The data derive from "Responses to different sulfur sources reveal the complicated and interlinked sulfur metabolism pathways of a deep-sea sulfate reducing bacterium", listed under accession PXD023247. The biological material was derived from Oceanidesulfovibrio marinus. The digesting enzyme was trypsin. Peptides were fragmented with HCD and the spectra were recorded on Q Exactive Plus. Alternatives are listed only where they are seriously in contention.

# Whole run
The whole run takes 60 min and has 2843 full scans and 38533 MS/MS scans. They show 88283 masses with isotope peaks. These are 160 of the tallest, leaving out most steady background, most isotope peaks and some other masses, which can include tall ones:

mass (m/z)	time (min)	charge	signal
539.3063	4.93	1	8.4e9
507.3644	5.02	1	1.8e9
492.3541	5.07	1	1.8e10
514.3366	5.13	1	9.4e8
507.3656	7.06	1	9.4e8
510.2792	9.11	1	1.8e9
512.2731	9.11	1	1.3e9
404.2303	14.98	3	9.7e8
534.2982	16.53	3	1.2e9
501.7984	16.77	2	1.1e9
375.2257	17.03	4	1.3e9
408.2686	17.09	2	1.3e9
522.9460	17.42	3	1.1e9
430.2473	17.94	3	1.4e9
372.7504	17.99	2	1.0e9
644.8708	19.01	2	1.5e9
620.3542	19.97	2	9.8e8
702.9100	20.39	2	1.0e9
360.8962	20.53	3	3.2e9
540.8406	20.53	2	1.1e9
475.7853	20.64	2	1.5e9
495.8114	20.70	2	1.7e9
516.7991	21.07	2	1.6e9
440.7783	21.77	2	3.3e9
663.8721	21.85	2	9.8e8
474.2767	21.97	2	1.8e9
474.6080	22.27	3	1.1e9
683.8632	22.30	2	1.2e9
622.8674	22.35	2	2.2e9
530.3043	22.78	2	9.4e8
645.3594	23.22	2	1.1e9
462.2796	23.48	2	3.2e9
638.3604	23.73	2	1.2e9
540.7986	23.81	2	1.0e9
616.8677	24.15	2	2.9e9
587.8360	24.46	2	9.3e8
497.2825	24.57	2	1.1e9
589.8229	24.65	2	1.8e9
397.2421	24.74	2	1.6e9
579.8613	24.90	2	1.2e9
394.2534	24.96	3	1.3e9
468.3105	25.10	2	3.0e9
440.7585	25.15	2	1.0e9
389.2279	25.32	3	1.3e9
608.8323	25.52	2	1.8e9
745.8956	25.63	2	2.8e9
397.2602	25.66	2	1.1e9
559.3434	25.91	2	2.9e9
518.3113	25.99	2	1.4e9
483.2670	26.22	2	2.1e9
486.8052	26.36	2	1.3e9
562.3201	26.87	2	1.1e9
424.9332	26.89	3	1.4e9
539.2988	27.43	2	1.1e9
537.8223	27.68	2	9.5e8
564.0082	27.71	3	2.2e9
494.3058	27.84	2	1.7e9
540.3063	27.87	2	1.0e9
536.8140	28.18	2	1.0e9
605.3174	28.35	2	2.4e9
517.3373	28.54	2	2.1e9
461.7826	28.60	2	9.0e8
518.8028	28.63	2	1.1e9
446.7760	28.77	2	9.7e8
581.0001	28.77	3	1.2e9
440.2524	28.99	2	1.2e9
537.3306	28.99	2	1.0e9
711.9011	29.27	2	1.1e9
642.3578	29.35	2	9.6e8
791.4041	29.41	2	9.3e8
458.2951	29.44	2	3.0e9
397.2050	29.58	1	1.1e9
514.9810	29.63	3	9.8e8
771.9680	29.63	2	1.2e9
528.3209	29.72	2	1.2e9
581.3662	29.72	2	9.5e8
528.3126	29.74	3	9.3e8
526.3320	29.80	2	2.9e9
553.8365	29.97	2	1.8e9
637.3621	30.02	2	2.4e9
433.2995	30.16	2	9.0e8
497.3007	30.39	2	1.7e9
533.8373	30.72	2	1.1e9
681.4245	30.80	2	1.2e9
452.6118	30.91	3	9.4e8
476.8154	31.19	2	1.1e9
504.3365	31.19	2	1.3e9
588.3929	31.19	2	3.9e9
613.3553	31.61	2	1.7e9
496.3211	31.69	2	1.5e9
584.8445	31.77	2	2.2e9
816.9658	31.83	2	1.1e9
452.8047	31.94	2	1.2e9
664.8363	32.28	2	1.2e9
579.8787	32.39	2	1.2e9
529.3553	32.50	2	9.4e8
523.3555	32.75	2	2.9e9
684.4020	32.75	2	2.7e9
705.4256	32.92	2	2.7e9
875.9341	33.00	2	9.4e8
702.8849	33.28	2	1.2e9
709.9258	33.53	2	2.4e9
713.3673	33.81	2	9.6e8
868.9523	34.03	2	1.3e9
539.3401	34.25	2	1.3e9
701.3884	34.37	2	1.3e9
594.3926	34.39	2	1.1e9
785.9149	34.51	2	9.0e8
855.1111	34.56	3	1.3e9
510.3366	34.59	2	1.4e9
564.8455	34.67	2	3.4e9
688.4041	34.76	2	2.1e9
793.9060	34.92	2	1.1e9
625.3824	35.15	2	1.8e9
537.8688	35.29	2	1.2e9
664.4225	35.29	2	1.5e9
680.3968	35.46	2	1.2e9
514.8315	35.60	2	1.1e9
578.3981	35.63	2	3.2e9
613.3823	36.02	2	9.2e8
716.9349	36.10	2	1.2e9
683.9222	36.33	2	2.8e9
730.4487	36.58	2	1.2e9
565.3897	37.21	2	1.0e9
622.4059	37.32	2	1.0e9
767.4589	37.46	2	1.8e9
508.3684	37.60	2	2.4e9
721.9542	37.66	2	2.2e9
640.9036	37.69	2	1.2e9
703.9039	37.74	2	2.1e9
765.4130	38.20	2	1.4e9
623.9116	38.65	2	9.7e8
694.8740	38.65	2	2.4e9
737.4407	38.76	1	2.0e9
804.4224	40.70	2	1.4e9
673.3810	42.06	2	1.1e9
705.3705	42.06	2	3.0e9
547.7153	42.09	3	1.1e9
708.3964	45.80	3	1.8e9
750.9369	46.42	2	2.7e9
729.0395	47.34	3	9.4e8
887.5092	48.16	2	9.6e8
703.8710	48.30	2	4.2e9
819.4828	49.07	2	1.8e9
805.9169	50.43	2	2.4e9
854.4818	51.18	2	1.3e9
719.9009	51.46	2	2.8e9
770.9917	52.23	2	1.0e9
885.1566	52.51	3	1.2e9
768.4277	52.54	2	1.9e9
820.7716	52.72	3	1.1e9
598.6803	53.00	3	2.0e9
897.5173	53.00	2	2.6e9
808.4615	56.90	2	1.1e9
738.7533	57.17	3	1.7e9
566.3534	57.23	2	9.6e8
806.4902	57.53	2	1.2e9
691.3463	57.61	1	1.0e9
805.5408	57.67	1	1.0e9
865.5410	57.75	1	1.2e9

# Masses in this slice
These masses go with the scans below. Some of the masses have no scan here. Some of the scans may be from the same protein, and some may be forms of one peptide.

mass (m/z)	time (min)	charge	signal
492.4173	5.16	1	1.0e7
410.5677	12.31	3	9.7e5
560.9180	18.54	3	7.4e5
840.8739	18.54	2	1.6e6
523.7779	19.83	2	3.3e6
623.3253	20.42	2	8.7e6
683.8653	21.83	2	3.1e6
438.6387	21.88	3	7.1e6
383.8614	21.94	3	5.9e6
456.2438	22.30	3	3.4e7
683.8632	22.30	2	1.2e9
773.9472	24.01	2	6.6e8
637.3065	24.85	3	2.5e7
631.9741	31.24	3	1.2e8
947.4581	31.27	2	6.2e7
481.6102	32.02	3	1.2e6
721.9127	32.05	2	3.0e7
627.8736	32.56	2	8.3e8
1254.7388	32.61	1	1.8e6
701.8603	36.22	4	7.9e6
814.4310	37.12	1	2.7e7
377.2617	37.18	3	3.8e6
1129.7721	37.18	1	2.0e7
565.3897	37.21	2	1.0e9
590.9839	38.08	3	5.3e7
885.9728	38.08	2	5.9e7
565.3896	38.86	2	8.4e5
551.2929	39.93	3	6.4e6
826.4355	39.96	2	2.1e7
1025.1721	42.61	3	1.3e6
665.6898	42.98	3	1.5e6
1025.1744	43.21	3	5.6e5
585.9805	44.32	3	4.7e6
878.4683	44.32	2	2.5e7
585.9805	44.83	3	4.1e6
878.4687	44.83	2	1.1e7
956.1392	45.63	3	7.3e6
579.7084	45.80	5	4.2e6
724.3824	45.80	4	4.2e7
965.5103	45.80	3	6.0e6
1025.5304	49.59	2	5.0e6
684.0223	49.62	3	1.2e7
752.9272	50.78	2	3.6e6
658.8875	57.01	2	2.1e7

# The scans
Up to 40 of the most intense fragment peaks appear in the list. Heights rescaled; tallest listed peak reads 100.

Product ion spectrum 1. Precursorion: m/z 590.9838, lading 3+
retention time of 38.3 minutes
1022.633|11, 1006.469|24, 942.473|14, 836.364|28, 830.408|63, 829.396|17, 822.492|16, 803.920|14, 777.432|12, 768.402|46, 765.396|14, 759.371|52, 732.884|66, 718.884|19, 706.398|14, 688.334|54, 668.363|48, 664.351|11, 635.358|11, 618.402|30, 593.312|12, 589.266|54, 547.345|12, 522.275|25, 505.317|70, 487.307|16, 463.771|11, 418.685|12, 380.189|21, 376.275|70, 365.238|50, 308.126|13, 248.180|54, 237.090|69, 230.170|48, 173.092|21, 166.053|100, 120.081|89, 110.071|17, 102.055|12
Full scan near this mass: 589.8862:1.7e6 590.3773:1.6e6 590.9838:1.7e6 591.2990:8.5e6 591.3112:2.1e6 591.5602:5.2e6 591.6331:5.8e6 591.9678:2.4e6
Annotation:
102.055	imm. E
120.081	imm. F
230.170	intact tag
376.275	y1+
487.307	y2-H2O+
505.317	y2+
618.402	y3+
822.492	y5+
836.364	b5+
942.473	b7-CH4SO+
1006.469	b7+
First choice: [TMT6plex]-M[Oxidation]ETNDLGFIEK[TMT6plex]
Posterior probability: 0.99

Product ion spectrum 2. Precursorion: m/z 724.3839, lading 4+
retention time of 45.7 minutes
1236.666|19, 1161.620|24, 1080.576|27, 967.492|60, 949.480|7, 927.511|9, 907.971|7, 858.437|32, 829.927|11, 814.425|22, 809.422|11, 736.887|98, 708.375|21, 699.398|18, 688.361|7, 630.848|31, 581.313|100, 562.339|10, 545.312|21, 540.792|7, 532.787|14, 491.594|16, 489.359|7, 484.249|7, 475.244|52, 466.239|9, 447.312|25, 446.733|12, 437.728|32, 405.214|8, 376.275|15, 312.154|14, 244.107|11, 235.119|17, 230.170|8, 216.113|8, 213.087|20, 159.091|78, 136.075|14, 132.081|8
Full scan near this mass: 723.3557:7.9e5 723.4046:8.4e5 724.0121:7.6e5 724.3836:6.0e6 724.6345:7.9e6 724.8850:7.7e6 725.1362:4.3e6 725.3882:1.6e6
Annotation:
136.075	imm. Y
159.091	imm. W
213.087	int(PD)
216.113	int(GW-CO)
230.170	intact tag
235.119	int(PH)
244.107	int(GW)
312.154	int(PDV)
376.275	y1+
447.312	y2+
491.594	y11+++
532.787	y7++
545.312	b3+
562.339	y3+
581.313	y8++
630.848	y9++
688.361	y10++
699.398	y4+
708.375	b4+
736.887	y11++
809.422	b5+
814.425	y5+
829.927	y12++
858.437	y13++
907.971	y14++
927.511	y6+
949.480	b7-H2O+
967.492	b7+
1080.576	b8+
1161.620	y8+
1236.666	b10+
First choice: [TMT6plex]-DSIYTTGLVGWPDVPHIDHDAK[TMT6plex]
Posterior probability: 0.99

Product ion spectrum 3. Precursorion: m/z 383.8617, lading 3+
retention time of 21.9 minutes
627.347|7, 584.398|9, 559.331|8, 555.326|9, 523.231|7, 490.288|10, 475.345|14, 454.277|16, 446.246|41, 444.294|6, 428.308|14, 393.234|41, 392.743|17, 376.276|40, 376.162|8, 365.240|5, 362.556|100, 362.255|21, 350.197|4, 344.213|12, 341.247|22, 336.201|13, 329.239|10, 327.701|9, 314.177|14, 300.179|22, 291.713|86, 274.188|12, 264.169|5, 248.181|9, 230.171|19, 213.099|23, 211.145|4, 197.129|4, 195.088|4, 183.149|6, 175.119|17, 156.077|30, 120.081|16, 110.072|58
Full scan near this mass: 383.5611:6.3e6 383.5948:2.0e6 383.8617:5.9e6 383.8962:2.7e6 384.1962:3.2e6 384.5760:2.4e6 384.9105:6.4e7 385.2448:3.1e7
Annotation:
110.072	imm. H
120.081	imm. F
156.077	y1+
195.088	y2-H2O+
213.099	y2+
230.171	intact tag
314.177	b3++
365.240	a1+
376.162	y3+
393.234	b1+
490.288	b2+
523.231	y4+
627.347	b3+
First choice: [TMT6plex]-YPHFYGH
Posterior probability: 0.99

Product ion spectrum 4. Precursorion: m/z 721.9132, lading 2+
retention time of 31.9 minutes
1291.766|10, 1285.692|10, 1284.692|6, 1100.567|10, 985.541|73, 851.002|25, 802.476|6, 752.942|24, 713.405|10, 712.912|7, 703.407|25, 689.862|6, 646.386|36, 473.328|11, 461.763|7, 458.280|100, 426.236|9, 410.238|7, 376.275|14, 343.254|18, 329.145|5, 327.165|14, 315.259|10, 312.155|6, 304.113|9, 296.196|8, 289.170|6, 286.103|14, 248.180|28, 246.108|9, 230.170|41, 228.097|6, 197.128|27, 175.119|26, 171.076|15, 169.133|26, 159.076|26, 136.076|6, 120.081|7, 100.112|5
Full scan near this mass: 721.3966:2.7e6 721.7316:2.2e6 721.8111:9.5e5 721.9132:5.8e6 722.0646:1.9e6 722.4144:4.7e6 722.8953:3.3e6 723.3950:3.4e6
Annotation:
175.119	y1+
230.170	intact tag
315.259	a1+
343.254	b1+
458.280	b2+
712.912	parent-H2O++
985.541	y10+
1100.567	y11+
First choice: [TMT6plex]-LDPNLSAASVAR
Posterior probability: 0.90

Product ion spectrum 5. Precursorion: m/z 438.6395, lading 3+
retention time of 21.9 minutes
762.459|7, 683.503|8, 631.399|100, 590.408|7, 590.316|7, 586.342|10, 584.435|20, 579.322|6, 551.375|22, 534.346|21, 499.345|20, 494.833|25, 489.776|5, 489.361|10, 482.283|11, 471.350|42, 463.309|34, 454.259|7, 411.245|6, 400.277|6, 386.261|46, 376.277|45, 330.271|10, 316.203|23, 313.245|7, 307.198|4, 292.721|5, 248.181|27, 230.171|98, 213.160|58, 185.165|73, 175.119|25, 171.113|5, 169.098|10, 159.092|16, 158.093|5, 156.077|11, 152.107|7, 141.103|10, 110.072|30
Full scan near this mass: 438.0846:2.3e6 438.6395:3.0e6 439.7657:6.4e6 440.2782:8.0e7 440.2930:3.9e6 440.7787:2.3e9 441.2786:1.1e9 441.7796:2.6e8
Annotation:
141.103	int(PA-CO)
169.098	int(PA)
185.165	a2+
213.160	b2+
230.171	intact tag
307.198	y4-H2O++
316.203	y4++
376.277	y1+
463.309	y2+
471.350	int(LK[TMT6plex])
494.833	y5++
534.346	y3+
551.375	y6++
584.435	int(LLK[TMT6plex])
631.399	y4+
683.503	b4+
First choice: VLLK[TMT6plex]PASK[TMT6plex]
Posterior probability: 0.90

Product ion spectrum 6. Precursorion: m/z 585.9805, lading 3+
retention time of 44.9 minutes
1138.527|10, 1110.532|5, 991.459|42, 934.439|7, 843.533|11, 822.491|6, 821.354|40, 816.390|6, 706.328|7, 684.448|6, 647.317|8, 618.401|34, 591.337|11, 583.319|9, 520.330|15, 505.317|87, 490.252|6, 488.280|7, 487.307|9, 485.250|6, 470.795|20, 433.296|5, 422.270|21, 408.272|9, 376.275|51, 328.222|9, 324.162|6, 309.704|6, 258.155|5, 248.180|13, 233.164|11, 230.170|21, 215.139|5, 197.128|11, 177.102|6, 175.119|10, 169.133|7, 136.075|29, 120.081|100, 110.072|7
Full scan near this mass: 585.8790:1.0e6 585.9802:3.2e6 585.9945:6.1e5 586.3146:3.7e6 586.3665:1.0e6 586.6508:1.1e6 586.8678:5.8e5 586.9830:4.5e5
Relative to scan 1, the neutral mass is about 15.01 Da lighter. Shared peaks include that scan's y1+, y2+, y3+ and y5+. Shifted by that mass: that scan's b5+ to 821.354, b7+ to 991.459.
Annotation:
120.081	imm. F
230.170	intact tag
309.704	y3++
376.275	y1+
487.307	y2-H2O+
490.252	b2+
505.317	y2+
583.319	y8++
618.401	y3+
706.328	b4+
821.354	b5+
822.491	y5+
934.439	b6+
991.459	b7+
1110.532	a8+
1138.527	b8+
First choice: [TMT6plex]-METN[Deamidated]DLGFIEK[TMT6plex]
Posterior probability: 0.98

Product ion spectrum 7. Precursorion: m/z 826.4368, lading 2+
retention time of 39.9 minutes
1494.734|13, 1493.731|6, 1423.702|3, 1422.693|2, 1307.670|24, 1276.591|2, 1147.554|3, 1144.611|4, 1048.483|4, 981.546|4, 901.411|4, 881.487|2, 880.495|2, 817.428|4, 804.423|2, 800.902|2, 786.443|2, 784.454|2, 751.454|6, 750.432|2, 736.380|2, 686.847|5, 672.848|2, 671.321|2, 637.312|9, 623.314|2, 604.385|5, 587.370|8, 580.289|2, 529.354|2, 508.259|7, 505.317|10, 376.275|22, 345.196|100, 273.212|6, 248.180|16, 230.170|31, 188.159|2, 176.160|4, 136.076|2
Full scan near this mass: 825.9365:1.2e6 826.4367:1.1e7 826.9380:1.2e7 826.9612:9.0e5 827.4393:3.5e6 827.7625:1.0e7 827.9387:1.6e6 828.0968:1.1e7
Annotation:
136.076	imm. Y
230.170	intact tag
345.196	b1+
376.275	y1+
505.317	y2+
508.259	b2+
604.385	y3+
671.321	b3+
751.454	y4+
817.428	parent-H2O++
880.495	y5+
901.411	b5+
981.546	y6+
1048.483	b6+
1144.611	y7+
1147.554	b7+
1276.591	b8+
1307.670	y8+
First choice: [TMT6plex]-N[Deamidated]YYTEFVEK[TMT6plex]
Posterior probability: 0.99

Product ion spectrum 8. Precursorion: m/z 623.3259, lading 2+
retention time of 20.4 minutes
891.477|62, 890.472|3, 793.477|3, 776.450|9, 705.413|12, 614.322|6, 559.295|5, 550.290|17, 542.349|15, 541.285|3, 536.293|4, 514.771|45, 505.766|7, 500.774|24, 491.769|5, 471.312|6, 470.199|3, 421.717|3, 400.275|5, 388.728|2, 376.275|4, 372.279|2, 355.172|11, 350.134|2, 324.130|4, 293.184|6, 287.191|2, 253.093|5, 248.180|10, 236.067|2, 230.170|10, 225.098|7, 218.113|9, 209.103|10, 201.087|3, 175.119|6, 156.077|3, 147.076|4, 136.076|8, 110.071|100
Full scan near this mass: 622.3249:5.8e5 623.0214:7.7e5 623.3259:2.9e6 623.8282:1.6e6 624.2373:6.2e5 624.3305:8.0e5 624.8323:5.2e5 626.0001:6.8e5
Annotation:
110.071	imm. H
136.076	imm. Y
147.076	y1+
201.087	y2-NH3+
209.103	int(HA)
218.113	y2+
225.098	int(DH-CO)
230.170	intact tag
253.093	int(DH)
287.191	b1+
324.130	int(ADH)
350.134	int(YAD)
355.172	y3+
372.279	a2+
400.275	b2+
470.199	y4+
471.312	b3+
505.766	b8-H2O++
514.771	b8++
541.285	b9-H2O++
542.349	b4+
550.290	b9++
614.322	parent-H2O++
705.413	b5+
776.450	b6+
891.477	b7+
First choice: [TMT6plex]-GIAAYADHAQ
Posterior probability: 0.99

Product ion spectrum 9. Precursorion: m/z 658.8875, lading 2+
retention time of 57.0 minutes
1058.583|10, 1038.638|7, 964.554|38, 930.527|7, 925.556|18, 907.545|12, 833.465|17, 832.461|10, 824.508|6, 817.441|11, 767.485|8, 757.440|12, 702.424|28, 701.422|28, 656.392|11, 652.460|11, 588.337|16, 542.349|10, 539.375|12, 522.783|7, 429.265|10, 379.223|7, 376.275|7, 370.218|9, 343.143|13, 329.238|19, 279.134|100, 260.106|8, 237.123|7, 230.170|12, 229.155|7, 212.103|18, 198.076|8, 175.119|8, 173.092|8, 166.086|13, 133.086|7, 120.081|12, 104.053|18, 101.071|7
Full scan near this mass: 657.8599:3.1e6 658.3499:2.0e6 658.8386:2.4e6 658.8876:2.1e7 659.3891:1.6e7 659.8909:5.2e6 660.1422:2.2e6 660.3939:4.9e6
Annotation:
230.170	intact tag
279.134	y2+
329.238	b1+
539.375	b3+
652.460	b4+
767.485	b5+
824.508	b6+
907.545	b7-H2O+
925.556	b7+
1038.638	b8+
First choice: [TMT6plex]-VPLIDGTLPY
Posterior probability: 0.99

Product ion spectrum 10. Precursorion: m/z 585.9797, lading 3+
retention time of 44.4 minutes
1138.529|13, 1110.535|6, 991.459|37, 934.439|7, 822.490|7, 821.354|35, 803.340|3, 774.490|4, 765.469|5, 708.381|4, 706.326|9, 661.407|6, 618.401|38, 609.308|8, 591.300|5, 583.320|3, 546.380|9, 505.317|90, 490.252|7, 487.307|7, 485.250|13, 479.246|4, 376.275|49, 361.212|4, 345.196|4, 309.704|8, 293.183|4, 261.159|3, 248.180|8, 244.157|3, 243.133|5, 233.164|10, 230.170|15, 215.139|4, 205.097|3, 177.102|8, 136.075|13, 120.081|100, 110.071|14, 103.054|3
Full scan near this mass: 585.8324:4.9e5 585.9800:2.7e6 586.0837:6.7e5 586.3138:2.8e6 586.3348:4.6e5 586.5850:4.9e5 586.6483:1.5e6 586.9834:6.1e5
The same precursor as scan 6. The peaks in common include that scan's b7+, b8+, y1+, y2+, y3+, y3++, y5+ and y8++.
Annotation:
120.081	imm. F
177.102	int(GF-CO)
205.097	int(GF)
215.139	int(IE-CO)
230.170	intact tag
233.164	int(FI-CO)
243.133	int(IE)
244.157	y2-H2O++
261.159	int(FI)
309.704	y3++
361.212	b1+
376.275	y1+
487.307	y2-H2O+
490.252	b2+
505.317	y2+
583.320	y8++
591.300	b3+
618.401	y3+
706.326	b4+
765.469	y4+
803.340	b5-H2O+
821.354	b5+
822.490	y5+
934.439	b6+
991.459	b7+
1110.535	a8+
1138.529	b8+
First choice: [TMT6plex]-METN[Deamidated]DLGFIEK[TMT6plex]
Posterior probability: 0.99

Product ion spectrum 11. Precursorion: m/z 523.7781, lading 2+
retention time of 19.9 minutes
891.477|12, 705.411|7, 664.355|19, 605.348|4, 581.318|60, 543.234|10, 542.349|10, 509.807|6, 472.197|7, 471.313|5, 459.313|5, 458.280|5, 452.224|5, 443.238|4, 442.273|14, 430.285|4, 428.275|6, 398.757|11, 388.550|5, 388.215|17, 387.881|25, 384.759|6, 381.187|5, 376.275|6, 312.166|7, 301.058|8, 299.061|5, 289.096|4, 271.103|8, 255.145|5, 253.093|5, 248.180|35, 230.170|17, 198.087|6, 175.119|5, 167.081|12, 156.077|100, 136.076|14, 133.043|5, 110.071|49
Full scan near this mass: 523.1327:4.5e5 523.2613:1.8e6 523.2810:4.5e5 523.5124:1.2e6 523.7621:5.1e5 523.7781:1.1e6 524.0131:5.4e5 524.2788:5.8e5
Compared with scan 8, this peptide measures about 199.10 Da lighter. The peaks in common include that scan's b3+, b4+, b5+ and b7+. Moved by the same mass: scan 8's y3+ to 156.077 (y1+ here), y4+ to 271.103 (y2+ here).
Annotation:
110.071	imm. H
136.076	imm. Y
156.077	y1+
230.170	intact tag
253.093	y2-H2O+
271.103	y2+
471.313	b3+
542.349	b4+
705.411	b5+
891.477	b7+
First choice: [TMT6plex]-GIAAYADH
Posterior probability: 0.98

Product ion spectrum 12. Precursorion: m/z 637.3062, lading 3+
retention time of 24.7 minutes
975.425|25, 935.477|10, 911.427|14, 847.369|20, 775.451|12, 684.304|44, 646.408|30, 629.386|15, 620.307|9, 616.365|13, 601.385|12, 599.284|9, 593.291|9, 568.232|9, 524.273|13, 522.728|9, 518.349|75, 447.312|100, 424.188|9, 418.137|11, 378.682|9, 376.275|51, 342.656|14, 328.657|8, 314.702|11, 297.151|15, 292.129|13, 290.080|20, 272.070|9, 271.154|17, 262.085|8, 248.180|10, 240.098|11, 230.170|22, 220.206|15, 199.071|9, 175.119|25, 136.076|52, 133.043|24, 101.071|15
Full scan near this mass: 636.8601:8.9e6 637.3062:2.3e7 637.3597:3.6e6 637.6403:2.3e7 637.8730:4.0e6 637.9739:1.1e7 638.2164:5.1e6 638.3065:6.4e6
Annotation:
101.071	imm. Q
133.043	imm. C(cam)
136.076	imm. Y
230.170	intact tag
262.085	int(C[Carbamidomethyl]E-CO)
272.070	int(C[Carbamidomethyl]E-H2O)
290.080	int(C[Carbamidomethyl]E)
292.129	int(YQ)
376.275	y1+
418.137	int(QC[Carbamidomethyl]E)
447.312	y2+
518.349	y3+
524.273	b2+
620.307	b3-CH4SO+
629.386	y4-NH3+
646.408	y4+
684.304	b3+
775.451	y5+
847.369	b4+
911.427	b5-CH4SO+
935.477	y6+
975.425	b5+
First choice: [TMT6plex]-M[Oxidation]FC[Carbamidomethyl]YQC[Carbamidomethyl]EQAAK[TMT6plex]
Posterior probability: 0.99

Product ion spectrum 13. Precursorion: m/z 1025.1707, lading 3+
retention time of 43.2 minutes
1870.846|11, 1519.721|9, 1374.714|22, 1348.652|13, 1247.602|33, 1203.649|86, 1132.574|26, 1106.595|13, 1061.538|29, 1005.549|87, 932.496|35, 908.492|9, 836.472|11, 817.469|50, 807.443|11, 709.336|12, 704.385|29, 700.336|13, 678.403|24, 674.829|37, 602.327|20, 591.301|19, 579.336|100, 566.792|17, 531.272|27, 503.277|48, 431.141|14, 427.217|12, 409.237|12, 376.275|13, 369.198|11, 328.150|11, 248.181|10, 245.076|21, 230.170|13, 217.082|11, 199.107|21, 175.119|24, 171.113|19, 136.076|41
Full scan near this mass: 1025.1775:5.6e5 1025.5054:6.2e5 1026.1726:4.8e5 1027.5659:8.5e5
Annotation:
136.076	imm. Y
171.113	int(LG)
175.119	y1+
199.107	int(PT)
217.082	int(N[Deamidated]T)
230.170	intact tag
245.076	int(DE)
328.150	int(PTE)
369.198	y3+
427.217	int(PTEV)
431.141	int(DEAN[Deamidated])
503.277	y9++
579.336	y5+
591.301	b3+
602.327	y11++
678.403	y6+
704.385	b4+
807.443	y7+
817.469	b5+
908.492	y8+
932.496	b6+
1005.549	y9+
1061.538	b7+
1106.595	y10+
1132.574	b8+
1203.649	y11+
1247.602	b9+
1348.652	b10+
1374.714	y13+
1870.846	b15+
First choice: [TMT6plex]-TMELLDEAN[Deamidated]TSTYGNPTPTEVPLGHR
Posterior probability: 0.99

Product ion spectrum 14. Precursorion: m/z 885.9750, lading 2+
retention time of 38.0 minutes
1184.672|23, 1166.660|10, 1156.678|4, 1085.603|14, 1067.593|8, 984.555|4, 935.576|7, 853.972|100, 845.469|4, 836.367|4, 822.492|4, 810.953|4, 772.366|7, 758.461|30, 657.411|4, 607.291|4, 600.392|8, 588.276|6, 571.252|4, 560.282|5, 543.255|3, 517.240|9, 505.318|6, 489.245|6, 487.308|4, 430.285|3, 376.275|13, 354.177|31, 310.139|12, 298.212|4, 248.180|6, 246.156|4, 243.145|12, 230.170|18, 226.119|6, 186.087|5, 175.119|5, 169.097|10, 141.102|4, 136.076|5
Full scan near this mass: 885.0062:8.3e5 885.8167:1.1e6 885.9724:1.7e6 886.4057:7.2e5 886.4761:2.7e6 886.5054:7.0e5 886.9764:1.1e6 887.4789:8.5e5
The same neutral mass as scan 1, in a different charge state and at about the same time. Recurring here: scan 1's b5+, y1+, y2+ and y5+.
Annotation:
230.170	intact tag
376.275	y1+
487.308	y2-H2O+
505.318	y2+
600.392	y3-H2O+
607.291	b3+
772.366	b5-CH4SO+
822.492	y5+
836.367	b5+
853.972	parent-CH4SO++
935.576	y6+
First choice: [TMT6plex]-M[Oxidation]ETNDLGFIEK[TMT6plex]
Posterior probability: 0.90

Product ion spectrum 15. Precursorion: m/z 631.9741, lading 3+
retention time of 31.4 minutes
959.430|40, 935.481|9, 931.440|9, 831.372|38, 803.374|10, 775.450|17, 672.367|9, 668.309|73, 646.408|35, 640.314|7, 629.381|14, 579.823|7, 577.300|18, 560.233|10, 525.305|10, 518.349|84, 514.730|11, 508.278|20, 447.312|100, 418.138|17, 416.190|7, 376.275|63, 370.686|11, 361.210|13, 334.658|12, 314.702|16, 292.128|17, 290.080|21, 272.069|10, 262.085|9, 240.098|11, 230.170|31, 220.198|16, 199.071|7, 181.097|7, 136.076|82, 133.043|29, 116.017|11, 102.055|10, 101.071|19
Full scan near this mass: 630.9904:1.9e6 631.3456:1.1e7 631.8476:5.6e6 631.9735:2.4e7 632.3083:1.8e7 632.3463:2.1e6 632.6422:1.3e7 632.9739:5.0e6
Relative to scan 12, the neutral mass is about 16.00 Da lighter. The peaks in common include that scan's y1+, y2+, y3+, y4+, y5+ and y6+. Moved by the same mass: that scan's b2+ to 508.278, b3+ to 668.309, b4+ to 831.372, b5+ to 959.430.
Annotation:
101.071	imm. Q
102.055	imm. E
133.043	imm. C(cam)
136.076	imm. Y
230.170	intact tag
262.085	int(C[Carbamidomethyl]E-CO)
272.069	int(C[Carbamidomethyl]E-H2O)
290.080	int(C[Carbamidomethyl]E)
292.128	int(YQ)
361.210	b1+
376.275	y1+
418.138	int(QC[Carbamidomethyl]E)
447.312	y2+
508.278	b2+
518.349	y3+
629.381	y4-NH3+
640.314	a3+
646.408	y4+
668.309	b3+
775.450	y5+
803.374	a4+
831.372	b4+
931.440	a5+
935.481	y6+
959.430	b5+
First choice: [TMT6plex]-MFC[Carbamidomethyl]YQC[Carbamidomethyl]EQAAK[TMT6plex]
Posterior probability: 0.99

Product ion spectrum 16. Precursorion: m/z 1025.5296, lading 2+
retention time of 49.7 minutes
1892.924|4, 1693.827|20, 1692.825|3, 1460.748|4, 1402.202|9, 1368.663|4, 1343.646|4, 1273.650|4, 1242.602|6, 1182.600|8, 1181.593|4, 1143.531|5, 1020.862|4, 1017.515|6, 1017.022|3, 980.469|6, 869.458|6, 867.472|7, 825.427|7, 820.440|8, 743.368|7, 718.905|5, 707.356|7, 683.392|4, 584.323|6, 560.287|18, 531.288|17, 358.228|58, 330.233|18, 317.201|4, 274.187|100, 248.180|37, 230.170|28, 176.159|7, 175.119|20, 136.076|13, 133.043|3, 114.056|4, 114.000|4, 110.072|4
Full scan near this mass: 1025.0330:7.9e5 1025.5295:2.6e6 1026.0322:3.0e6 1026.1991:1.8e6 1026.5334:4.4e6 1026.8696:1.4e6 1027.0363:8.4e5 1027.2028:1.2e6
Annotation:
136.076	imm. Y
175.119	y1+
230.170	intact tag
330.233	a1+
358.228	b1+
584.323	b3+
683.392	b4+
825.427	y7+
869.458	b6+
1181.593	y10+
1692.825	y15+
First choice: [TMT6plex]-QPEVADLQDLTAYAMR
Posterior probability: 0.90

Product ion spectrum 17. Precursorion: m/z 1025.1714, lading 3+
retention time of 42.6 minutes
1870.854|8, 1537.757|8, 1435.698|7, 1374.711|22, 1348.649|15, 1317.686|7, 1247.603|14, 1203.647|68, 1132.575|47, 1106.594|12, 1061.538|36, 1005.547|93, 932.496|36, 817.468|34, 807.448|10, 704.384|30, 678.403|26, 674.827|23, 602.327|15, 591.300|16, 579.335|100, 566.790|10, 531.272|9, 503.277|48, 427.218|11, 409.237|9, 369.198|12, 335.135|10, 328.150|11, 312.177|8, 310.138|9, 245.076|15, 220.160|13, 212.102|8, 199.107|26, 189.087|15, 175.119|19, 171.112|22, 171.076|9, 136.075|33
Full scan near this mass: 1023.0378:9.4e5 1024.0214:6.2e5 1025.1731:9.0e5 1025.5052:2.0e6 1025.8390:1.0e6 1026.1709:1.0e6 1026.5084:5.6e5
The same precursor as scan 13. Recurring here: scan 13's y6+, y7+, y9+, y9++, y10+, y11+, y11++ and y13+.
Annotation:
136.075	imm. Y
171.076	int(TS-H2O)
171.112	int(LG)
175.119	y1+
189.087	int(TS)
199.107	int(PT)
212.102	int(NP)
245.076	int(DE)
310.138	int(PTE-H2O)
312.177	y2+
328.150	int(PTE)
335.135	int(YGN)
369.198	y3+
427.218	int(PTEV)
503.277	y9++
579.335	y5+
591.300	b3+
602.327	y11++
678.403	y6+
704.384	b4+
807.448	y7+
817.468	b5+
932.496	b6+
1005.547	y9+
1061.538	b7+
1106.594	y10+
1132.575	b8+
1203.647	y11+
1247.603	b9+
1317.686	y12+
1348.649	b10+
1374.711	y13+
1870.854	b15+
First choice: [TMT6plex]-TMELLDEAN[Deamidated]TSTYGNPTPTEVPLGHR
Posterior probability: 0.99

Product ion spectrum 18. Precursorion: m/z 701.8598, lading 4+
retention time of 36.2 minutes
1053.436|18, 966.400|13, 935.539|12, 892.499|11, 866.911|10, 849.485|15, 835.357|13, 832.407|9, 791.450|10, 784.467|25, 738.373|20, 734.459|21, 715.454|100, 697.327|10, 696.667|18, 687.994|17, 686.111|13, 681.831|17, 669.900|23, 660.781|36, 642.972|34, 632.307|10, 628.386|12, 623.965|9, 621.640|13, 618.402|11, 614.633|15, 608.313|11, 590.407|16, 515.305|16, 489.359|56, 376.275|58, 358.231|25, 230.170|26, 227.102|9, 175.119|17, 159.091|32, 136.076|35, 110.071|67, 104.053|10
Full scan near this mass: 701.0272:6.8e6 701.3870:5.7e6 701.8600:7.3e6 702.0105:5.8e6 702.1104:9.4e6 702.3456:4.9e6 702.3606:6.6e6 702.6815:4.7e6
Annotation:
104.053	imm. M
110.071	imm. H
136.076	imm. Y
227.102	int(PE)
230.170	intact tag
358.231	y4++
376.275	y1+
489.359	y2+
515.305	b3+
608.313	b9++
618.402	y3+
623.965	b14+++
628.386	b4+
642.972	b15+++
681.831	b10++
697.327	b16+++
715.454	y4+
738.373	b11++
791.450	b5+
866.911	b13++
892.499	b6+
935.539	y6+
First choice: [TMT6plex]-GIDIYTHGEM[Oxidation]IPC[Carbamidomethyl]HGYPELK[TMT6plex]
Posterior probability: 0.99

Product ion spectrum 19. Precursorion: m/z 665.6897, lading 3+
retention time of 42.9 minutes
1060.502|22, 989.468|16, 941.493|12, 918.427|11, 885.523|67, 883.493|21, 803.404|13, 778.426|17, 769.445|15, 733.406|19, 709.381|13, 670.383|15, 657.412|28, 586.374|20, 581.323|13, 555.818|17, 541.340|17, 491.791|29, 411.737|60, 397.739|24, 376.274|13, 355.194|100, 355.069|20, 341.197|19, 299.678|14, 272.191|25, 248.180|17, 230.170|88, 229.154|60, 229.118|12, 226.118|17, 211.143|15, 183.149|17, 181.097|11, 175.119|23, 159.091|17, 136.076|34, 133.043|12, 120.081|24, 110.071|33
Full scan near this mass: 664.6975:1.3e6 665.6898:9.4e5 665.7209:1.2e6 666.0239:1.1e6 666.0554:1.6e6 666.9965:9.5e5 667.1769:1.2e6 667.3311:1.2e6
Annotation:
110.071	imm. H
159.091	imm. W
175.119	y1+
230.170	intact tag
355.194	b4++
411.737	b5++
581.323	b3+
709.381	b4+
803.404	y6+
918.427	y7+
989.468	y8+
1060.502	y9+
First choice: [TMT6plex]-VHDQLLAADLEWAER
Posterior probability: 0.99

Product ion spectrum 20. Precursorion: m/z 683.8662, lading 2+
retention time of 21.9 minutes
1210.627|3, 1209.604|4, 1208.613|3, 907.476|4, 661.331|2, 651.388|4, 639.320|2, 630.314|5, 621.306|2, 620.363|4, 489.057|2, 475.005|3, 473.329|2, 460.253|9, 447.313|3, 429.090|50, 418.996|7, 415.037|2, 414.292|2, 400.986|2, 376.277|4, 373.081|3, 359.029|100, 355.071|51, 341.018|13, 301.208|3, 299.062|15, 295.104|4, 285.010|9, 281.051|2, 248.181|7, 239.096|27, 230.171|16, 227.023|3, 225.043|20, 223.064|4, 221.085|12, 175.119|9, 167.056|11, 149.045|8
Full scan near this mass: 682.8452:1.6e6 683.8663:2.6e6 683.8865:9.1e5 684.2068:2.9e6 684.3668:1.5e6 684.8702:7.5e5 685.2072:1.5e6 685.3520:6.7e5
Annotation:
175.119	y1+
230.171	intact tag
301.208	b1+
414.292	b2+
460.253	y4+
473.329	a3+
907.476	b7+
First choice: [TMT6plex]-ALSAGYDGVER
Posterior probability: 0.90

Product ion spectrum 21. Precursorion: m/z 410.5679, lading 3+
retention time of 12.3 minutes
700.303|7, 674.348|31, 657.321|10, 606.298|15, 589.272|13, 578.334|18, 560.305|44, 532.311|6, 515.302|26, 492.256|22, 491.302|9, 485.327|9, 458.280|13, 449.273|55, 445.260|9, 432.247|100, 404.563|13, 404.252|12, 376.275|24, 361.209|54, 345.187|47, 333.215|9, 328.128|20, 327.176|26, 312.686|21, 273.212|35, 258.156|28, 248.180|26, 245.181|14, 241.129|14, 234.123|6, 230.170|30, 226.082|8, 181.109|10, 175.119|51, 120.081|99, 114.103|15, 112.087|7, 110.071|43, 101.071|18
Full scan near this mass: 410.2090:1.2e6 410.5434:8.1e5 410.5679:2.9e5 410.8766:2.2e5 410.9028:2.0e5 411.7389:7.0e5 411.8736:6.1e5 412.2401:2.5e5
Annotation:
110.071	imm. H
230.170	intact tag
376.275	y1+
404.563	parent-H2O+++
458.280	b2+
491.302	y2+
515.302	b3+
578.334	y3+
First choice: [TMT6plex]-LDGHSDK[TMT6plex]
Posterior probability: 0.90

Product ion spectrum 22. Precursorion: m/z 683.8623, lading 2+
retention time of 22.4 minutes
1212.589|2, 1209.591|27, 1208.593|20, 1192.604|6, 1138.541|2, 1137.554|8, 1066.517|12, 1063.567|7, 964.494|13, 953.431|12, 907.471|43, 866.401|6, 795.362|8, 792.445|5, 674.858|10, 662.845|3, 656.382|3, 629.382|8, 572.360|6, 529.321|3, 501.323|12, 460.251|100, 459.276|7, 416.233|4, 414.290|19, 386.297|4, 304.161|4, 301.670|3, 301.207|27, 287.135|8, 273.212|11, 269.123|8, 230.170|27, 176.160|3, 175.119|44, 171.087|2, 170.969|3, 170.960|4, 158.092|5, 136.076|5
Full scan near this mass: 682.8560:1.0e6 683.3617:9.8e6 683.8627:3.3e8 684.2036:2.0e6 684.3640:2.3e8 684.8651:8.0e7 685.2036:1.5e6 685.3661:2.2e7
The same precursor as scan 20. The peaks in common include that scan's b1+, b2+, b7+, y1+ and y4+.
Annotation:
136.076	imm. Y
158.092	y1-NH3+
175.119	y1+
230.170	intact tag
273.212	a1+
287.135	y2-NH3+
301.207	b1+
304.161	y2+
386.297	a2+
414.290	b2+
460.251	y4+
501.323	b3+
572.360	b4+
629.382	b5+
674.858	parent-H2O++
792.445	b6+
795.362	y7+
866.401	y8+
907.471	b7+
953.431	y9+
964.494	b8+
1063.567	b9+
1066.517	y10+
1192.604	b10+
First choice: [TMT6plex]-ALSAGYDGVER
Posterior probability: 0.99

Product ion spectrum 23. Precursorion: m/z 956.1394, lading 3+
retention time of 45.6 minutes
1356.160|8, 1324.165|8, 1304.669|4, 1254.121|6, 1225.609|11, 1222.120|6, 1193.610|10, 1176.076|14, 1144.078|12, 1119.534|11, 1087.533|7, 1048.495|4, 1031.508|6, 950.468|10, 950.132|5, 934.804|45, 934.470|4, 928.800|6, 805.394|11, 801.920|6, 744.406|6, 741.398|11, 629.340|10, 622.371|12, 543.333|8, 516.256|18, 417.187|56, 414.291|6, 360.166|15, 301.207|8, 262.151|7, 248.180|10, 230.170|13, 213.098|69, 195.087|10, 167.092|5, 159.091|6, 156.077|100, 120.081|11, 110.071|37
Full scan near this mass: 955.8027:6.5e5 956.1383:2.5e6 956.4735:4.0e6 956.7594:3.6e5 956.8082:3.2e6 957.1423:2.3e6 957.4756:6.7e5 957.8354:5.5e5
Annotation:
110.071	imm. H
120.081	imm. F
156.077	y1+
159.091	imm. W
195.087	y2-H2O+
213.098	y2+
230.170	intact tag
301.207	b1+
360.166	y3+
414.291	b2+
417.187	y4+
516.256	y5+
543.333	b3+
622.371	y10++
629.340	y6+
741.398	b5-CH4SO+
744.406	y12++
801.920	y13++
805.394	b5+
934.804	parent-CH4SO+++
950.132	parent-H2O+++
950.468	parent-NH3+++
1031.508	y17++
1048.495	b7+
1119.534	b16++
1176.076	b17++
1225.609	b18++
1254.121	b19++
1356.160	b21++
First choice: [TMT6plex]-ALEM[Oxidation]DGWTDDEDK[TMT6plex]GTVLVGFGH
Posterior probability: 0.99

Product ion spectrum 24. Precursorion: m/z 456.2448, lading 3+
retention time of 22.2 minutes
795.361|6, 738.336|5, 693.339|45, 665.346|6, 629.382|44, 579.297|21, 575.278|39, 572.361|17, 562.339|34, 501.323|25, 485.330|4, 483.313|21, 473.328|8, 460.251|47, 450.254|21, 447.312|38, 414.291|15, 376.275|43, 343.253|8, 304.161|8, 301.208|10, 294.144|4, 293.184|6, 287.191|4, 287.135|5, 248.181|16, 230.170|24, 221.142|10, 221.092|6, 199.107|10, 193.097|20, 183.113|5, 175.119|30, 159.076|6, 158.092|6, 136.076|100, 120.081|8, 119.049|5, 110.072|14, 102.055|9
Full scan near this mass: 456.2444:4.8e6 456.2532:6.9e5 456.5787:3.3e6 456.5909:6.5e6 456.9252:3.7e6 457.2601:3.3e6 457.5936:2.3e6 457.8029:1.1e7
The same neutral mass as scan 22, at another charge and at about the same time. The peaks in common include that scan's b2+, b3+, b4+, b5+, y1+, y2+, y4+ and y7+.
Annotation:
102.055	imm. E
136.076	imm. Y
158.092	y1-NH3+
159.076	int(SA)
175.119	y1+
193.097	int(GY-CO)
221.092	int(GY)
230.170	intact tag
287.135	y2-NH3+
301.208	b1+
304.161	y2+
414.291	b2+
460.251	y4+
473.328	a3+
483.313	b3-H2O+
501.323	b3+
572.361	b4+
575.278	y5+
629.382	b5+
738.336	y6+
795.361	y7+
First choice: [TMT6plex]-ALSAGYDGVER
Posterior probability: 0.99

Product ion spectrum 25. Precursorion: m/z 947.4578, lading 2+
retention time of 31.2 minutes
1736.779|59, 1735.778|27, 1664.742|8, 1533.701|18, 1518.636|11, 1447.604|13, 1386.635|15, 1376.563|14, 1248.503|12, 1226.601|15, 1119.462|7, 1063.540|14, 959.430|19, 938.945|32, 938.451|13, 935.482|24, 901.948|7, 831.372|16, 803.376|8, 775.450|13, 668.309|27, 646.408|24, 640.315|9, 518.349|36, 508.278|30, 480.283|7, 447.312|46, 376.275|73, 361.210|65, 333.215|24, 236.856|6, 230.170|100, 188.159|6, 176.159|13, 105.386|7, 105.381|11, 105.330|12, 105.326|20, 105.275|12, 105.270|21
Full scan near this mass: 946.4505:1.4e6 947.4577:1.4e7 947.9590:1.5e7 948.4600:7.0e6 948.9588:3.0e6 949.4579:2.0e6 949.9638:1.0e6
Same neutral mass as scan 15, in a different charge state and at about the same time. Recurring here: scan 15's b4+, b5+, y1+, y2+, y3+, y4+, y5+ and y6+.
Annotation:
230.170	intact tag
333.215	a1+
361.210	b1+
376.275	y1+
447.312	y2+
480.283	a2+
508.278	b2+
518.349	y3+
640.315	a3+
646.408	y4+
668.309	b3+
775.450	y5+
803.376	a4+
831.372	b4+
935.482	y6+
938.451	parent-H2O++
938.945	parent-NH3++
959.430	b5+
1063.540	y7+
1119.462	b6+
1226.601	y8+
1248.503	b7+
1376.563	b8+
1386.635	y9+
1447.604	b9+
1518.636	b10+
1533.701	y10+
First choice: [TMT6plex]-MFC[Carbamidomethyl]YQC[Carbamidomethyl]EQAAK[TMT6plex]
Posterior probability: 0.99

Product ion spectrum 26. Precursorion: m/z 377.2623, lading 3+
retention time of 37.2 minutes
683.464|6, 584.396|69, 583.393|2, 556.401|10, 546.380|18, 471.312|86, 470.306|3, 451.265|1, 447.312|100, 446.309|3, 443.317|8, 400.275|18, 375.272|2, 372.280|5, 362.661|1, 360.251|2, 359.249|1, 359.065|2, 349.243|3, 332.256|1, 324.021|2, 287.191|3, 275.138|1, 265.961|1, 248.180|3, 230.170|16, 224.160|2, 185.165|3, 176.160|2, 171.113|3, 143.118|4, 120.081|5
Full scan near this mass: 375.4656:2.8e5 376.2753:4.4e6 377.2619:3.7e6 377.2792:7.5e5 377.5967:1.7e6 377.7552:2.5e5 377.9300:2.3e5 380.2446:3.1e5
Annotation:
143.118	int(VA-CO)
171.113	int(VA)
224.160	y2++
230.170	intact tag
287.191	b1+
359.249	y1-NH3+
372.280	a2+
400.275	b2+
443.317	a3+
447.312	y2+
471.312	b3+
546.380	y3+
556.401	a4+
584.396	b4+
683.464	b5+
First choice: [TMT6plex]-GLALVAK[TMT6plex]
Posterior probability: 0.95

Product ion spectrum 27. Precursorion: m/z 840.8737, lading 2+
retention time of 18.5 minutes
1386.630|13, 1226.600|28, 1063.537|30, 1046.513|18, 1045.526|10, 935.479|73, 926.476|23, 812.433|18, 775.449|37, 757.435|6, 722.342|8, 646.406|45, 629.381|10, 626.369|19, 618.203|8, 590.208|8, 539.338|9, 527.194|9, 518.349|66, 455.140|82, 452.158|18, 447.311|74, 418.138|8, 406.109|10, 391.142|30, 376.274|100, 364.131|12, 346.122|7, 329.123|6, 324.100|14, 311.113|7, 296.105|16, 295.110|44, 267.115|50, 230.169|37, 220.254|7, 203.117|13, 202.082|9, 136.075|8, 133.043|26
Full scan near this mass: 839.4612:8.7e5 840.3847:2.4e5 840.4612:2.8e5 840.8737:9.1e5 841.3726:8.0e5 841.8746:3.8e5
Compared with scan 12, the neutral mass is about 229.16 Da lighter. Recurring here: scan 12's y1+, y2+, y3+, y4+, y5+ and y6+. Shifted by that mass: scan 12's b2+ to 295.110, b3+ to 455.140, b4+ to 618.203.
Annotation:
133.043	imm. C(cam)
136.075	imm. Y
230.169	intact tag
267.115	a2+
295.110	b2+
296.105	int(C[Carbamidomethyl]Y-CO)
324.100	int(C[Carbamidomethyl]Y)
376.274	y1+
391.142	b3-CH4SO+
418.138	int(QC[Carbamidomethyl]E)
447.311	y2+
452.158	int(C[Carbamidomethyl]YQ)
455.140	b3+
518.349	y3+
590.208	a4+
618.203	b4+
629.381	y4-NH3+
646.406	y4+
757.435	y5-H2O+
775.449	y5+
935.479	y6+
1045.526	y7-H2O+
1046.513	y7-NH3+
1063.537	y7+
1226.600	y8+
1386.630	y9+
First choice: M[Oxidation]FC[Carbamidomethyl]YQC[Carbamidomethyl]EQAAK[TMT6plex]
Posterior probability: 0.99

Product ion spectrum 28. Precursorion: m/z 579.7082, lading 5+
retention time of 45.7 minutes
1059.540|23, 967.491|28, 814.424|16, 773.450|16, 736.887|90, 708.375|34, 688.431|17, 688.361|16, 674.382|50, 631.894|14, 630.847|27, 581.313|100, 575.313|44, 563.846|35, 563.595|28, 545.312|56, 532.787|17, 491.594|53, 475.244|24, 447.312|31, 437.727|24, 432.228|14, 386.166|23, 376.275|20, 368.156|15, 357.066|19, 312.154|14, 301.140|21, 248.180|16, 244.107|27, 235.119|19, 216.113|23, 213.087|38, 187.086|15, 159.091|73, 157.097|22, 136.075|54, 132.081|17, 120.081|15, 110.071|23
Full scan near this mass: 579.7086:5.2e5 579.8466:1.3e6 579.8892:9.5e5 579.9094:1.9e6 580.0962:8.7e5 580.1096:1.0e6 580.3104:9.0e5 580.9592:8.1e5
The same neutral mass as scan 2, at another charge and at about the same time. Recurring here: that scan's y2+, y5+, y7++, y8++, y9++, y10++, y11++ and y11+++.
Annotation:
110.071	imm. H
136.075	imm. Y
157.097	int(VG)
159.091	imm. W
213.087	int(PD)
216.113	int(GW-CO)
235.119	int(PH)
244.107	int(GW)
312.154	int(PDV)
376.275	y1+
432.228	b2+
447.312	y2+
491.594	y11+++
532.787	y7++
545.312	b3+
581.313	y8++
630.847	y9++
688.361	y10++
708.375	b4+
736.887	y11++
814.424	y5+
967.491	b7+
First choice: [TMT6plex]-DSIYTTGLVGWPDVPHIDHDAK[TMT6plex]
Posterior probability: 0.99

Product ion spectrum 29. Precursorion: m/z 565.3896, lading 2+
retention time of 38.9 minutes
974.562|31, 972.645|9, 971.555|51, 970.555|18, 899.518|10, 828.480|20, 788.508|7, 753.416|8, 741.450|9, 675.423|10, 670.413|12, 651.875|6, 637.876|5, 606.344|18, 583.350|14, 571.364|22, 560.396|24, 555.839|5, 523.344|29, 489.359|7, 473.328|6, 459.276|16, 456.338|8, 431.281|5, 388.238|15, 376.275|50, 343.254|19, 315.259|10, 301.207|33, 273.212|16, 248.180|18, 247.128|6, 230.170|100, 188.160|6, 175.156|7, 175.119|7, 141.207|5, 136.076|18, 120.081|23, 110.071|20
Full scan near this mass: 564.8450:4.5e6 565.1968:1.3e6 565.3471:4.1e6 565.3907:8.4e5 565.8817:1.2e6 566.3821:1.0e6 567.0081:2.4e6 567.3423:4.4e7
Annotation:
230.170	intact tag
376.275	y1+
First choice: [TMT6plex]-GLALVAK[TMT6plex]
Posterior probability: 0.55

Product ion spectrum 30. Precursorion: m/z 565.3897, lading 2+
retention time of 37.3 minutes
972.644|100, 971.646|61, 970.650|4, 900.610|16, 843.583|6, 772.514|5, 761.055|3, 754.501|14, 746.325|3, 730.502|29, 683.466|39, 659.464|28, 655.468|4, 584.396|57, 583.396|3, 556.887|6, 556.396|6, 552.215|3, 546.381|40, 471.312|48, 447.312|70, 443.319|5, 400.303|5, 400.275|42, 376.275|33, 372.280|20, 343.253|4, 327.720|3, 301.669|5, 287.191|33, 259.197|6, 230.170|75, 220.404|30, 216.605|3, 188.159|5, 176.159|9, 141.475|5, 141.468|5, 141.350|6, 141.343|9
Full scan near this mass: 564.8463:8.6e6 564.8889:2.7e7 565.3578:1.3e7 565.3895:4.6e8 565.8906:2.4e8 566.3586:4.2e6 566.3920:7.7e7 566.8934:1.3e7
Same neutral mass as scan 26, at another charge and at about the same time. Recurring here: scan 26's b1+, b2+, b3+, b4+, b5+, y2+ and y3+.
Annotation:
230.170	intact tag
259.197	a1+
287.191	b1+
372.280	a2+
376.275	y1+
400.275	b2+
443.319	a3+
447.312	y2+
471.312	b3+
546.381	y3+
584.396	b4+
655.468	a5+
659.464	y4+
683.466	b5+
730.502	y5+
754.501	b6+
843.583	y6+
First choice: [TMT6plex]-GLALVAK[TMT6plex]
Posterior probability: 0.99

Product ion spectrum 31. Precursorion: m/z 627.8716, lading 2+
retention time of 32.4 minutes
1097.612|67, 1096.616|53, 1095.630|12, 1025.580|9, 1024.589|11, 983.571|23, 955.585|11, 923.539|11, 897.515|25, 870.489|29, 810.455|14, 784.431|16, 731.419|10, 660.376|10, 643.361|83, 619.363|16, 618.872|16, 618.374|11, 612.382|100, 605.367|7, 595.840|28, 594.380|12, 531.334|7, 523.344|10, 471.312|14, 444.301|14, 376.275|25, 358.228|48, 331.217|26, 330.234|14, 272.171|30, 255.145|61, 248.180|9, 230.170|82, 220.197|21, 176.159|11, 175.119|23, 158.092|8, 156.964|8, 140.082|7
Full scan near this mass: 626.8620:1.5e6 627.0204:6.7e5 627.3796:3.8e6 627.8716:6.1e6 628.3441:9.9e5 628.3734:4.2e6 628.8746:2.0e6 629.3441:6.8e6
Annotation:
158.092	y1-NH3+
175.119	y1+
230.170	intact tag
255.145	y2-NH3+
272.171	y2+
330.234	a1+
358.228	b1+
471.312	b2+
612.382	y6+
618.872	parent-H2O++
619.363	parent-NH3++
643.361	b4+
784.431	y8+
870.489	b7+
897.515	y9+
983.571	b8+
First choice: [TMT6plex]-QLGDIGGIPR
Posterior probability: 0.99

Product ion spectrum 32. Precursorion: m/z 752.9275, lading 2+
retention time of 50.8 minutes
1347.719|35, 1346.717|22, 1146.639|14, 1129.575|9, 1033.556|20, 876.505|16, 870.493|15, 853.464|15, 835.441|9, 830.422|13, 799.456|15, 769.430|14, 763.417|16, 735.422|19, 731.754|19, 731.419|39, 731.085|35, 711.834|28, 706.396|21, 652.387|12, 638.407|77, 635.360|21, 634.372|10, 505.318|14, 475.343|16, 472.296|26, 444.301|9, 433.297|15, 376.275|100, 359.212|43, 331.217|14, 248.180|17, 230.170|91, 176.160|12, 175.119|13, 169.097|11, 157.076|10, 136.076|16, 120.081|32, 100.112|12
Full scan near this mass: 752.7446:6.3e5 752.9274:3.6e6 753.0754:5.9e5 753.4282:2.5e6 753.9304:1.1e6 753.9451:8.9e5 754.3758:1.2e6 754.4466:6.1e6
Annotation:
120.081	imm. F
136.076	imm. Y
230.170	intact tag
331.217	a1+
359.212	b1+
376.275	y1+
444.301	a2+
472.296	b2+
505.318	y2+
634.372	y3-H2O+
635.360	b3+
652.387	y3+
706.396	b4+
799.456	y4+
853.464	b5+
870.493	y5+
1033.556	y6+
1129.575	b7+
1146.639	y7+
First choice: [TMT6plex]-EIYAFFEK[TMT6plex]
Posterior probability: 0.99

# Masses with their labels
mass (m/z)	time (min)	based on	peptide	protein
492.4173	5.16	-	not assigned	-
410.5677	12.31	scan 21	[TMT6plex]-LDGHSDK[TMT6plex]	Multidrug efflux RND transporter permease subunit (A0ABX6NG15)
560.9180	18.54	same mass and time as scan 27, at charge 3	M[Oxidation]FC[Carbamidomethyl]YQC[Carbamidomethyl]EQAAK[TMT6plex]	priS
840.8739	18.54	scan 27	M[Oxidation]FC[Carbamidomethyl]YQC[Carbamidomethyl]EQAAK[TMT6plex]	priS
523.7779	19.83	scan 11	[TMT6plex]-GIAAYADH	priS
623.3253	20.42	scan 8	[TMT6plex]-GIAAYADHAQ	priS
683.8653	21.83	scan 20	[TMT6plex]-ALSAGYDGVER	priS
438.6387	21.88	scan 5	VLLK[TMT6plex]PASK[TMT6plex]	rpsE
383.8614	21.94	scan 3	[TMT6plex]-YPHFYGH	priS
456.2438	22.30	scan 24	[TMT6plex]-ALSAGYDGVER	priS
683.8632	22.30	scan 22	[TMT6plex]-ALSAGYDGVER	priS
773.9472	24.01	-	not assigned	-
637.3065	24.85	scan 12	[TMT6plex]-M[Oxidation]FC[Carbamidomethyl]YQC[Carbamidomethyl]EQAAK[TMT6plex]	priS
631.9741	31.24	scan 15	[TMT6plex]-MFC[Carbamidomethyl]YQC[Carbamidomethyl]EQAAK[TMT6plex]	priS
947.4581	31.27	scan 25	[TMT6plex]-MFC[Carbamidomethyl]YQC[Carbamidomethyl]EQAAK[TMT6plex]	priS
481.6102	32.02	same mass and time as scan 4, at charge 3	[TMT6plex]-LDPNLSAASVAR	Multidrug efflux RND transporter permease subunit (A0ABX6NG15)
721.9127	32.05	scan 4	[TMT6plex]-LDPNLSAASVAR	Multidrug efflux RND transporter permease subunit (A0ABX6NG15)
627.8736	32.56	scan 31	[TMT6plex]-QLGDIGGIPR	priS
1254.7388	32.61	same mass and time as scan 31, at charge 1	[TMT6plex]-QLGDIGGIPR	priS
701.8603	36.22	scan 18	[TMT6plex]-GIDIYTHGEM[Oxidation]IPC[Carbamidomethyl]HGYPELK[TMT6plex]	priS
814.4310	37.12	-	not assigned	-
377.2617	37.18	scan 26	[TMT6plex]-GLALVAK[TMT6plex]	priS
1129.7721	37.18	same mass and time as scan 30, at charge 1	[TMT6plex]-GLALVAK[TMT6plex]	priS
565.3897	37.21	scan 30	[TMT6plex]-GLALVAK[TMT6plex]	priS
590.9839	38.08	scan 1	[TMT6plex]-M[Oxidation]ETNDLGFIEK[TMT6plex]	rpsE
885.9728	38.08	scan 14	[TMT6plex]-M[Oxidation]ETNDLGFIEK[TMT6plex]	rpsE
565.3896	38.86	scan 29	[TMT6plex]-GLALVAK[TMT6plex] (uncertain)	priS, if the peptide is right
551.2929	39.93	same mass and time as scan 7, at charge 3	[TMT6plex]-N[Deamidated]YYTEFVEK[TMT6plex]	priS
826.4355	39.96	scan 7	[TMT6plex]-N[Deamidated]YYTEFVEK[TMT6plex]	priS
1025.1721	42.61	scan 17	[TMT6plex]-TMELLDEAN[Deamidated]TSTYGNPTPTEVPLGHR	priS
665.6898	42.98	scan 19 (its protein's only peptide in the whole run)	[TMT6plex]-VHDQLLAADLEWAER	Glycosyltransferase, GT2 family (A0ABX6NCG6) (rests on one peptide)
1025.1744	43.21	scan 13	[TMT6plex]-TMELLDEAN[Deamidated]TSTYGNPTPTEVPLGHR	priS
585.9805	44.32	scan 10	[TMT6plex]-METN[Deamidated]DLGFIEK[TMT6plex]	rpsE
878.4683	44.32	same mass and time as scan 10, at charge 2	[TMT6plex]-METN[Deamidated]DLGFIEK[TMT6plex]	rpsE
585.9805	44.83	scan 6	[TMT6plex]-METN[Deamidated]DLGFIEK[TMT6plex]	rpsE
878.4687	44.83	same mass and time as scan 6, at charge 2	[TMT6plex]-METN[Deamidated]DLGFIEK[TMT6plex]	rpsE
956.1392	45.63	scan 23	[TMT6plex]-ALEM[Oxidation]DGWTDDEDK[TMT6plex]GTVLVGFGH	priS
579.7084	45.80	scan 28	[TMT6plex]-DSIYTTGLVGWPDVPHIDHDAK[TMT6plex]	priS
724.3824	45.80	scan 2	[TMT6plex]-DSIYTTGLVGWPDVPHIDHDAK[TMT6plex]	priS
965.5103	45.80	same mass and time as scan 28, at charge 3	[TMT6plex]-DSIYTTGLVGWPDVPHIDHDAK[TMT6plex]	priS
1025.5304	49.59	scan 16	[TMT6plex]-QPEVADLQDLTAYAMR	priS
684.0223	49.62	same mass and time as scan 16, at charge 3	[TMT6plex]-QPEVADLQDLTAYAMR	priS
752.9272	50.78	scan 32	[TMT6plex]-EIYAFFEK[TMT6plex]	priS
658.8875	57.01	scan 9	[TMT6plex]-VPLIDGTLPY	rpsE

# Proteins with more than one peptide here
- Scans 1, 5, 6, 9, 10 and 14: 3 peptides of Small ribosomal subunit protein uS5 (rpsE, A0A6P1ZFA3). These scans cover residues 1-11, 71-80 and 91-98 of its 163 residues.
- Scans 2, 3, 7, 8, 11, 12, 13, 15, 16, 17, 18, 20, 22, 23, 24, 25, 26, 27, 28, 30, 31 and 32: 14 peptides of Hydroxylamine reductase (priS, A0ABX6NGL5). These scans cover residues 1-11, 24-46, 155-164, 172-190, 209-234, 260-279, 281-287, 322-343, 355-376, 412-420 and 441-450 of its 551 residues. Scan 29 may belong here too.
- Scans 4 and 21: 2 peptides of Multidrug efflux RND transporter permease subunit (E8L03_11760, A0ABX6NG15). These scans cover residues 635-646 and 1043-1049 of its 1055 residues.